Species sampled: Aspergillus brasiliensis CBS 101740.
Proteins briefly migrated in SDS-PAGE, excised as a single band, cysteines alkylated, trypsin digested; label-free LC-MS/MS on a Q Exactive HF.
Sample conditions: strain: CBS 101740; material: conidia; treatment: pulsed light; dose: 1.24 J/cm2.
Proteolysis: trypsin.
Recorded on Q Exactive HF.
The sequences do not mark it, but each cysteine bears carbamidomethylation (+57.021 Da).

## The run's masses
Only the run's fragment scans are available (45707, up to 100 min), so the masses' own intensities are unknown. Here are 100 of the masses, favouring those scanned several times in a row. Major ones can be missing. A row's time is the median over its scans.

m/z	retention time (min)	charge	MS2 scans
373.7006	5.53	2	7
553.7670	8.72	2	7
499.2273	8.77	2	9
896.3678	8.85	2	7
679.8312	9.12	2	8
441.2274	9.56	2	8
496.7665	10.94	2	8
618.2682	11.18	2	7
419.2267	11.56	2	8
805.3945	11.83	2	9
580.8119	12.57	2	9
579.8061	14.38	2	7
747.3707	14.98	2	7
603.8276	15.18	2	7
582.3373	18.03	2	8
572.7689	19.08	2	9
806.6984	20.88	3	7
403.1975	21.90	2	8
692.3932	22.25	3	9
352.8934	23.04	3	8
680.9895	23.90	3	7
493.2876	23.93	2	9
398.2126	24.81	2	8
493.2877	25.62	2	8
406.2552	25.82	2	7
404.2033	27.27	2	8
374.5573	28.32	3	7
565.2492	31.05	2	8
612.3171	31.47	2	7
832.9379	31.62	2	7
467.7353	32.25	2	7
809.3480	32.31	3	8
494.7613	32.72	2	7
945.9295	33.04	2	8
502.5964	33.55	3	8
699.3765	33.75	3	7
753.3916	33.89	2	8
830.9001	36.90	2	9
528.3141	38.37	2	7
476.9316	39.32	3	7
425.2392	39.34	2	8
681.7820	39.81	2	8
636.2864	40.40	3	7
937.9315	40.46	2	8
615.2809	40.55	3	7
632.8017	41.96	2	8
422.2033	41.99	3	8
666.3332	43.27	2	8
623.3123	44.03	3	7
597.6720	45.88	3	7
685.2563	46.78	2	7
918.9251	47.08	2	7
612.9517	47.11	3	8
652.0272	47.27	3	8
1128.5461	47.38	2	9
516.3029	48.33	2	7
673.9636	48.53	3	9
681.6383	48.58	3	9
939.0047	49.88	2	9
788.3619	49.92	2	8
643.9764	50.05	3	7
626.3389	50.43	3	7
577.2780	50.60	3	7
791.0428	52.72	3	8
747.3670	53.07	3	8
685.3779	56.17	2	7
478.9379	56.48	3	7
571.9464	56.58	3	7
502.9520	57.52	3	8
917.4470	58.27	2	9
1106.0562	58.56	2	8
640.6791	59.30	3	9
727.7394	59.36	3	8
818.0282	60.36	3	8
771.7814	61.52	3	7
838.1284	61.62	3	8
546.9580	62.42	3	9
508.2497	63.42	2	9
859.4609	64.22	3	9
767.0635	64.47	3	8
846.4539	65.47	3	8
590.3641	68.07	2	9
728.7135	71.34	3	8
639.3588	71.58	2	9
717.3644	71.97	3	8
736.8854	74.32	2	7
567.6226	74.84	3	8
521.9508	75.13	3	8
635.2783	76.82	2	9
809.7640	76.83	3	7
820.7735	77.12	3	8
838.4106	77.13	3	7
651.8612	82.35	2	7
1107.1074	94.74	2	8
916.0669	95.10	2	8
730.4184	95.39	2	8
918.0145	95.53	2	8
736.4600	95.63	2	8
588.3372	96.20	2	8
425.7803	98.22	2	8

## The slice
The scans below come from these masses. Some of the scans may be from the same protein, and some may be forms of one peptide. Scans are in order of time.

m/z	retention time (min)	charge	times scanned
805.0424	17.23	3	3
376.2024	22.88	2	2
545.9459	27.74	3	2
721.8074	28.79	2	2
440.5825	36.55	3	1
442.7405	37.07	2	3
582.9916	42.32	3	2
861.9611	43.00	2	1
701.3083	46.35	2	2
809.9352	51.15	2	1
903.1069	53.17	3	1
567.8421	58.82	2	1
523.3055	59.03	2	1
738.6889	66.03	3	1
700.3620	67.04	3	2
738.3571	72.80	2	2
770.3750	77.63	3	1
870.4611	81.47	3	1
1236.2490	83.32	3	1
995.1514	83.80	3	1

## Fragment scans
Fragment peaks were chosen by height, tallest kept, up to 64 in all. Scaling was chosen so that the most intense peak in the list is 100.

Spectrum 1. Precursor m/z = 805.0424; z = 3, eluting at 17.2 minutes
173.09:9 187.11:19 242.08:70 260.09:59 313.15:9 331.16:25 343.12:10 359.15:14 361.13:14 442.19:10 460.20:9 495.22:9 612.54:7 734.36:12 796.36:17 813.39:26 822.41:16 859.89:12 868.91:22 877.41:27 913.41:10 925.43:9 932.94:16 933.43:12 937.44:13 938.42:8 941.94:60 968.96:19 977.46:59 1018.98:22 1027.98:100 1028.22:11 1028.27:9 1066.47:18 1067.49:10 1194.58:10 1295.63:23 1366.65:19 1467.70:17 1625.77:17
Peptide candidates:
* GSDVTAEQSATATKEDNERFEK	firm, 99%
What each peak is:
m/z 822.41: y6
m/z 937.44: y7
m/z 1066.47: y8
m/z 1194.58: y9
m/z 1295.63: y10
m/z 1366.65: y11
m/z 1467.70: y12
m/z 734.36: y12 2+
m/z 1625.77: y14
m/z 813.39: y14 2+
m/z 877.41: y15 2+
m/z 941.94: y16 2+
m/z 977.46: y17 2+
m/z 1027.98: y18 2+
m/z 260.09: b3
m/z 359.15: b4
m/z 460.20: b5
m/z 796.36: b16 2+
m/z 868.91: y15-NH3 2+
m/z 932.94: y16-H2O 2+
m/z 933.43: y16-NH3 2+
m/z 968.96: y17-NH3 2+
m/z 1018.98: y18-H2O 2+
m/z 242.08: b3-H2O
m/z 442.19: b5-H2O
m/z 331.16: a4
m/z 173.09: internal TA

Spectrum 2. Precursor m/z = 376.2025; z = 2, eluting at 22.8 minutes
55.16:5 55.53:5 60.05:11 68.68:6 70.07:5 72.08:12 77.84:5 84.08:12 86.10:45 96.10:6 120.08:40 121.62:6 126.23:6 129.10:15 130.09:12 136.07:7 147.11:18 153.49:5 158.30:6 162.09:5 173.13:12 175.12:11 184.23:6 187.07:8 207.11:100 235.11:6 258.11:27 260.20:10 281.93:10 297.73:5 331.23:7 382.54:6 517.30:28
Peptide candidates:
* SFGEALK	tentative, 60%
* another sequence or form	tentative, 40%
What each peak is:
m/z 147.11: y1
m/z 260.20: y2
m/z 331.23: y3
m/z 517.30: y5
m/z 235.11: b2
m/z 129.10: y1-H2O
m/z 130.09: y1-NH3
m/z 60.05: a1
m/z 207.11: a2
m/z 187.07: internal GE
m/z 258.11: internal GEA
m/z 84.08: K-NH3 immonium
m/z 86.10: L/I immonium
m/z 120.08: F immonium

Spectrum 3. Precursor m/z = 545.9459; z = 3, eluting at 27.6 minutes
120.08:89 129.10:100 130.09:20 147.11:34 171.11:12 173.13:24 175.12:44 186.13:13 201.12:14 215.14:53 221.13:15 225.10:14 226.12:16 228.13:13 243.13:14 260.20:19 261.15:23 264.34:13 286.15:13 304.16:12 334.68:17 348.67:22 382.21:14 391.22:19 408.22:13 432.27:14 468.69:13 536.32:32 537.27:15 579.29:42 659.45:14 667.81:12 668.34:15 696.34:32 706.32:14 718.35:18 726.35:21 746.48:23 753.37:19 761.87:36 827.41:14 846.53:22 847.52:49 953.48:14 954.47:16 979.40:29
Peptide candidates:
* ISHRDSLTFGNFNK	firm, 99%
What each peak is:
m/z 147.11: y1
m/z 261.15: y2
m/z 408.22: y3
m/z 579.29: y5
m/z 726.35: y6
m/z 827.41: y7
m/z 718.35: y12 2+
m/z 761.87: y13 2+
m/z 201.12: b2
m/z 696.34: b6
m/z 348.67: b6 2+
m/z 129.10: y1-H2O
m/z 130.09: y1-NH3
m/z 173.13: a2
m/z 120.08: F immonium

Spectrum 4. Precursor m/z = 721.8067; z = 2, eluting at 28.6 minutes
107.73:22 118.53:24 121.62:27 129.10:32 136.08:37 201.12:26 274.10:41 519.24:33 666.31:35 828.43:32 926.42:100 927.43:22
Peptide candidates:
* TGDENPYFENEK	good, 90%
What each peak is:
m/z 519.24: y4
m/z 666.31: y5
m/z 926.42: y7
m/z 274.10: b3
m/z 129.10: y1-H2O
m/z 136.08: Y immonium

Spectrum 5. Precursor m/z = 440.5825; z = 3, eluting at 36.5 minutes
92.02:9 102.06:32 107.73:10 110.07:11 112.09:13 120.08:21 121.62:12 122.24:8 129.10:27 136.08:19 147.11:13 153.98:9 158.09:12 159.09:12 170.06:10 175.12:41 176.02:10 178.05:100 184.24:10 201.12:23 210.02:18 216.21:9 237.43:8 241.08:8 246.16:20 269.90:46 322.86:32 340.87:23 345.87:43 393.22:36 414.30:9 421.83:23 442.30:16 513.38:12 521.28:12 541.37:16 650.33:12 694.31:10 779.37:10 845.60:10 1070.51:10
Peptide candidates:
* KISLVEEQFAR	firm, 99%
What each peak is:
m/z 175.12: y1
m/z 246.16: y2
m/z 393.22: y3
m/z 521.28: y4
m/z 650.33: y5
m/z 779.37: y6
m/z 442.30: b4
m/z 541.37: b5
m/z 158.09: y1-NH3
m/z 414.30: a4
m/z 513.38: a5
m/z 102.06: E immonium
m/z 112.09: R-NH3 immonium
m/z 120.08: F immonium

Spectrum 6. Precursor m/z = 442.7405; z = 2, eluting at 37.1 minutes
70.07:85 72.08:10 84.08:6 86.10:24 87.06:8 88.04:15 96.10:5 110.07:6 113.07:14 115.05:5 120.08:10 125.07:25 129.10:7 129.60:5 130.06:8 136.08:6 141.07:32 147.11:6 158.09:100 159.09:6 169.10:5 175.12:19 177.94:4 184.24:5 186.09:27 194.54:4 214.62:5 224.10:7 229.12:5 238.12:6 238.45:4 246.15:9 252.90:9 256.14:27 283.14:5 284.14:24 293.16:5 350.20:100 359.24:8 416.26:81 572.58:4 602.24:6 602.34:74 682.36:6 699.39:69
Peptide candidates:
* NAPWGLAR	firm, 99%
What each peak is:
m/z 175.12: y1
m/z 246.15: y2
m/z 359.24: y3
m/z 416.26: y4
m/z 602.34: y5
m/z 699.39: y6
m/z 350.20: y6 2+
m/z 186.09: b2
m/z 283.14: b3
m/z 293.16: y5-NH3 2+
m/z 682.36: y6-NH3
m/z 87.06: a1
m/z 158.09: a2
m/z 169.10: internal AP
m/z 256.14: internal PW-CO
m/z 284.14: internal PW
m/z 70.07: P immonium
m/z 86.10: L/I immonium
m/z 159.09: W immonium

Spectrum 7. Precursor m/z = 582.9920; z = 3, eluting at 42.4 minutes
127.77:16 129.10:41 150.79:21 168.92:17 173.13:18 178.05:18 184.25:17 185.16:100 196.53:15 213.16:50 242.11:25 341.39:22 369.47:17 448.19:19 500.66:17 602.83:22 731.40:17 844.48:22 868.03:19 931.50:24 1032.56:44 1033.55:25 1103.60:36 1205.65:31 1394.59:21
Peptide candidates:
* VIASTATATSLEEAVRK	good, 90%
What each peak is:
m/z 731.40: y6
m/z 844.48: y7
m/z 931.50: y8
m/z 1032.56: y9
m/z 1103.60: y10
m/z 602.83: y11 2+
m/z 213.16: b2
m/z 129.10: y1-H2O
m/z 185.16: a2

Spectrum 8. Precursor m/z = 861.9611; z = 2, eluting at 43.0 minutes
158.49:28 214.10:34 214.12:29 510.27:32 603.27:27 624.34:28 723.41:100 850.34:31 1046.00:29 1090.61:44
Peptide candidates:
* RPAIDAVPQAAQQTVSA	tentative, 60%
* another sequence or form	tentative, 40%
What each peak is:
m/z 624.34: b6
m/z 723.41: b7
m/z 1090.61: b11

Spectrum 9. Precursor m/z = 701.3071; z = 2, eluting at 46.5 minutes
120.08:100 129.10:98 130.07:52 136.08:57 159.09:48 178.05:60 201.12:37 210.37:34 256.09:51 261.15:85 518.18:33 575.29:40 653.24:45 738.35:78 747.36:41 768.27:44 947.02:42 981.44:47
Peptide candidates:
* ASDFNEYWQGGK	good, 90%
What each peak is:
m/z 261.15: y3
m/z 575.29: y5
m/z 738.35: y6
m/z 981.44: y8
m/z 129.10: y1-H2O
m/z 256.09: b3-H2O
m/z 518.18: b5-NH3
m/z 120.08: F immonium
m/z 136.08: Y immonium
m/z 159.09: W immonium

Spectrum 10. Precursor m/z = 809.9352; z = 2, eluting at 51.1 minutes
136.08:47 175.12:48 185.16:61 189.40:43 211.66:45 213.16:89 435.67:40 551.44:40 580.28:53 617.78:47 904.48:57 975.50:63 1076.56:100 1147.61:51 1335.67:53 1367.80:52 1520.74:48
Compared with scan 7, this peptide measures about 128.10 Da lighter. The peaks in common include that scan's b2. Shifted by that mass: that scan's y9 to 904.48 (y8 here), y10 to 975.50 (y9 here).
Peptide candidates:
* VIASTATATSLEEAVR	good, 90%
What each peak is:
m/z 175.12: y1
m/z 904.48: y8
m/z 975.50: y9
m/z 1076.56: y10
m/z 1147.61: y11
m/z 1335.67: y13
m/z 213.16: b2
m/z 185.16: a2

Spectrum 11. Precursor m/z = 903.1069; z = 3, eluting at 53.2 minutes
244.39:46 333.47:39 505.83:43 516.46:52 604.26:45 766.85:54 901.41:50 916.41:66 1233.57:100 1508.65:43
Peptide candidates:
* GSTQFLSIAPGDPTTPGYPSKPGCDR selected as M+1	tentative, 60%
* another sequence or form	tentative, 40%
What each peak is:
m/z 604.26: y5
m/z 1233.57: y11
m/z 766.85: y14 2+
m/z 901.41: y17 2+

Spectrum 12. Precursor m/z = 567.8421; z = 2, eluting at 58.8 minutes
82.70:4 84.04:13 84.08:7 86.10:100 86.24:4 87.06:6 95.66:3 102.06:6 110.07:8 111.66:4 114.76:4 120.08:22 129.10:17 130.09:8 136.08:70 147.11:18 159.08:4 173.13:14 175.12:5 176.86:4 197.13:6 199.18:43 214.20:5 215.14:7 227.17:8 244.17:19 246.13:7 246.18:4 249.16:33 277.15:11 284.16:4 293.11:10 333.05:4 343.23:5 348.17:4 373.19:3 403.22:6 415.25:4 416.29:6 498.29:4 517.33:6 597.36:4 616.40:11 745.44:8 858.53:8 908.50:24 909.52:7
Peptide candidates:
* LIYEVTGLVK	firm, 99%
What each peak is:
m/z 147.11: y1
m/z 246.18: y2
m/z 416.29: y4
m/z 517.33: y5
m/z 616.40: y6
m/z 745.44: y7
m/z 908.50: y8
m/z 227.17: b2
m/z 129.10: y1-H2O
m/z 130.09: y1-NH3
m/z 199.18: a2
m/z 159.08: internal TG
m/z 249.16: internal IY-CO
m/z 277.15: internal IY
m/z 293.11: internal YE
m/z 84.04: E-H2O immonium
m/z 84.08: K-NH3 immonium
m/z 86.10: L/I immonium
m/z 102.06: E immonium
m/z 136.08: Y immonium

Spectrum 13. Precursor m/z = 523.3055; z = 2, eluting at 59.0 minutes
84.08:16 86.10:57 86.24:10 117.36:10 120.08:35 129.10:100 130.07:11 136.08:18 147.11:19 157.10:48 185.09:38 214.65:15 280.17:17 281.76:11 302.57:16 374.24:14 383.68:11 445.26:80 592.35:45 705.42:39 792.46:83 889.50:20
Peptide candidates:
* GVPSLFANIK	firm, 99%
What each peak is:
m/z 147.11: y1
m/z 374.24: y3
m/z 592.35: y5
m/z 705.42: y6
m/z 792.46: y7
m/z 889.50: y8
m/z 445.26: y8 2+
m/z 157.10: b2
m/z 129.10: a2
m/z 185.09: internal PS
m/z 84.08: K-NH3 immonium
m/z 86.10: L/I immonium
m/z 120.08: F immonium

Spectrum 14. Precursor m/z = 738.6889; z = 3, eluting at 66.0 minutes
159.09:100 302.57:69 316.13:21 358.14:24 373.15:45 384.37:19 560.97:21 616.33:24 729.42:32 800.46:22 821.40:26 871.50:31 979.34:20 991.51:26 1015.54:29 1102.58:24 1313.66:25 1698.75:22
Peptide candidates:
* DAWVAGGAGDPNSGSAALNEVVR selected as M+1	fair, 75%
* DAWVAGGAGDPN[+0.9840]SGSAALNEVVR	speculative, 15%
Deamidation and a 13C precursor both add about 1 Da.
What each peak is, assuming the first:
m/z 616.33: y5
m/z 729.42: y6
m/z 800.46: y7
m/z 871.50: y8
m/z 1015.54: y10
m/z 1102.58: y11
m/z 1313.66: y13
m/z 373.15: b3
m/z 159.09: W immonium

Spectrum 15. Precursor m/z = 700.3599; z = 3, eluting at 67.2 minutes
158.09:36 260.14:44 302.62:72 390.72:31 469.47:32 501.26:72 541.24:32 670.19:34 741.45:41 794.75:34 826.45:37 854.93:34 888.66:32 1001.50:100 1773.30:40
Peptide candidates: no peptide assigned

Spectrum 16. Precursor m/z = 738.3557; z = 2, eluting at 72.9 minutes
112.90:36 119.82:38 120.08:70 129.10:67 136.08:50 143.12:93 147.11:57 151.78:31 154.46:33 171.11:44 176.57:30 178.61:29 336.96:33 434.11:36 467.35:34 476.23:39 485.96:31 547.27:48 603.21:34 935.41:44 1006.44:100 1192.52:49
Peptide candidates:
* GLLDAACDLAEAEK	firm, 99%
What each peak is:
m/z 147.11: y1
m/z 476.23: y4
m/z 547.27: y5
m/z 935.41: y8
m/z 1006.44: y9
m/z 1192.52: y11
m/z 171.11: b2
m/z 129.10: y1-H2O
m/z 143.12: a2

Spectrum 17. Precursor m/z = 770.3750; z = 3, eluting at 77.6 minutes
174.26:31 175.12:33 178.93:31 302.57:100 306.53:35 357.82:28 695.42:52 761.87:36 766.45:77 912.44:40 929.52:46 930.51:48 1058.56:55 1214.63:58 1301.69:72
Peptide candidates:
* SSGSGTMSDVVSGVEYAVQAHIK	good, 90%
What each peak is:
m/z 695.42: y6
m/z 766.45: y7
m/z 929.52: y8
m/z 1058.56: y9
m/z 1214.63: y11
m/z 1301.69: y12

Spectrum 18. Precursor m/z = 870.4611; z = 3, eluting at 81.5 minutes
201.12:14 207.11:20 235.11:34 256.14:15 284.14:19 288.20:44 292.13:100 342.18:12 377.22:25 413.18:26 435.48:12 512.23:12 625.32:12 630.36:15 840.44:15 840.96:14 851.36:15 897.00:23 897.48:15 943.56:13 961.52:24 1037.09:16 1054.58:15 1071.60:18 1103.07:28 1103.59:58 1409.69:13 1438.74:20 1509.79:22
Peptide candidates:
* YAGLPWELGLAETHQTLVLNDLR	firm, 99%
What each peak is:
m/z 288.20: y2
m/z 630.36: y5
m/z 943.56: y8
m/z 1071.60: y9
m/z 1438.74: y12
m/z 1509.79: y13
m/z 897.00: y16 2+
m/z 961.52: y17 2+
m/z 1054.58: y18 2+
m/z 1103.07: y19 2+
m/z 235.11: b2
m/z 292.13: b3
m/z 207.11: a2
m/z 256.14: internal PW-CO
m/z 284.14: internal PW
m/z 413.18: internal PWE

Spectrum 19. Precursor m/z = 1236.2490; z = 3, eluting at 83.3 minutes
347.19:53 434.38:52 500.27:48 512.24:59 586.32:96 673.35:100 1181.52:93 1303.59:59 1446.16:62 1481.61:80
Peptide candidates:
* TLEDAVNAGVEAGLHFAVAAGNDNADACNYSPAAAEK selected as M+3	speculative, 35%
* TLEDAVNAGVEAGLHFAVAAGN[+0.9840]DNADACNYSPAAAEK selected as M+2	speculative, 15%
* TLEDAVNAGVEAGLHFAVAAGNDN[+0.9840]ADACNYSPAAAEK selected as M+2	speculative, 5%
* another sequence or form	tentative, 45%
Deamidation and a 13C precursor both add about 1 Da.
What each peak is, assuming the first:
m/z 347.19: y3
m/z 586.32: y6
m/z 673.35: y7
m/z 1181.52: y11
m/z 1481.61: y14
m/z 512.24: b5-H2O

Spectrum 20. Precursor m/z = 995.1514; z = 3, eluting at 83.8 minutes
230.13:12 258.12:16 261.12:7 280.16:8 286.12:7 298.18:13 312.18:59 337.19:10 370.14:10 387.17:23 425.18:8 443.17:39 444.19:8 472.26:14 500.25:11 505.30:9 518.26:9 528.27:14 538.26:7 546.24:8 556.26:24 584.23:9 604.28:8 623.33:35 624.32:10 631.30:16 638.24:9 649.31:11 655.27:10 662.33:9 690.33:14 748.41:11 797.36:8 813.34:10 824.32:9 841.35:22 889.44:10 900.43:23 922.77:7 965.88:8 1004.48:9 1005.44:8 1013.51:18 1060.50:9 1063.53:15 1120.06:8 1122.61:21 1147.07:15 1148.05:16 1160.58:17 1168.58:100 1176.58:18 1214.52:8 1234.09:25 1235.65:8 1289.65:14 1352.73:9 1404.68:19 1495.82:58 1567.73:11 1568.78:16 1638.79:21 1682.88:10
Peptide candidates:
* WAEFGVPETDIVAYDIYLNYPVDHR selected as M+1	firm, 99%
What each peak is:
m/z 312.18: y2
m/z 623.33: y5
m/z 900.43: y7
m/z 1013.51: y8
m/z 1176.58: y9
m/z 1289.65: y10
m/z 1404.68: y11
m/z 1567.73: y12
m/z 1638.79: y13
m/z 1147.07: y19 2+
m/z 258.12: b2
m/z 387.17: b3
m/z 690.33: b6
m/z 230.13: a2
m/z 443.17: internal PETD
m/z 556.26: internal PETDI

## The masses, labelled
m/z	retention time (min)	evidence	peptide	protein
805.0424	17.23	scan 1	GSDVTAEQSATATKEDNERFEK	BSD domain-containing protein (A0A1L9UCQ2)
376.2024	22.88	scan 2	SFGEALK (uncertain)	Peptidase M28 domain-containing protein (A0A1L9UFV9), if the peptide is right
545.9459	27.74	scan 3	ISHRDSLTFGNFNK	Peptidase S8/S53 domain-containing protein (A0A1L9ULD7)
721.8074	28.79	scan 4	TGDENPYFENEK	BSD domain-containing protein (A0A1L9UCQ2)
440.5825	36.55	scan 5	KISLVEEQFAR	BSD domain-containing protein (A0A1L9UCQ2)
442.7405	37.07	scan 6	NAPWGLAR	Peptidase S8/S53 domain-containing protein (A0A1L9ULD7)
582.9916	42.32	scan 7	VIASTATATSLEEAVRK	ATP-grasp domain-containing protein (A0A1L9UC21)
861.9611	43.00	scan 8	RPAIDAVPQAAQQTVSA (uncertain)	Glutamate synthase [NADH] (A0A1L9UMR5), if the peptide is right
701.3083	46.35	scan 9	ASDFNEYWQGGK	Peptidase M28 domain-containing protein (A0A1L9UFV9)
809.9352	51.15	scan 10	VIASTATATSLEEAVR	ATP-grasp domain-containing protein (A0A1L9UC21)
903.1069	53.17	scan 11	GSTQFLSIAPGDPTTPGYPSKPGCDR selected as M+1 (uncertain)	Peptidase M28 domain-containing protein (A0A1L9UFV9), if the peptide is right
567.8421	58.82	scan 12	LIYEVTGLVK	Peptidase M28 domain-containing protein (A0A1L9UFV9)
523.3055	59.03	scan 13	GVPSLFANIK	Uncharacterized protein (A0A1L9UST2)
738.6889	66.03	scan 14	DAWVAGGAGDPNSGSAALNEVVR selected as M+1 (uncertain)	Peptidase M28 domain-containing protein (A0A1L9UFV9)
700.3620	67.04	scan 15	not assigned	-
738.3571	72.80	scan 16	GLLDAACDLAEAEK	BSD domain-containing protein (A0A1L9UCQ2)
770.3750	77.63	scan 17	SSGSGTMSDVVSGVEYAVQAHIK	Peptidase S8/S53 domain-containing protein (A0A1L9ULD7)
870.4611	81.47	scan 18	YAGLPWELGLAETHQTLVLNDLR	Glutamate synthase [NADH] (A0A1L9UMR5)
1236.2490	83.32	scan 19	TLEDAVNAGVEAGLHFAVAAGNDNADACNYSPAAAEK selected as M+3 (only a guess)	Peptidase S8/S53 domain-containing protein (A0A1L9ULD7), if the peptide is right
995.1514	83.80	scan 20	WAEFGVPETDIVAYDIYLNYPVDHR selected as M+1	Peptidase M28 domain-containing protein (A0A1L9UFV9)

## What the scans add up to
- Scans 1, 4, 5 and 16: 4 peptides of BSD domain-containing protein (ASPBRDRAFT_278438, A0A1L9UCQ2). These scans cover residues 28-38, 128-139, 182-195 and 249-270 of its 357 residues.
- Scans 3, 6 and 17: 3 peptides of Peptidase S8/S53 domain-containing protein (ASPBRDRAFT_54314, A0A1L9ULD7). These scans cover residues 143-164 and 242-264 of its 538 residues. Scan 19 may belong here too.
- Scans 7 and 10: 2 peptides of ATP-grasp domain-containing protein (ASPBRDRAFT_209585, A0A1L9UC21). These scans cover residues 389-405 of its 808 residues.
- Scans 9, 12, 14 and 20: 4 peptides of Peptidase M28 domain-containing protein (ASPBRDRAFT_44760, A0A1L9UFV9). These scans cover residues 142-166, 358-369, 424-446 and 518-527 of its 781 residues. Scans 2 and 11 may belong here too.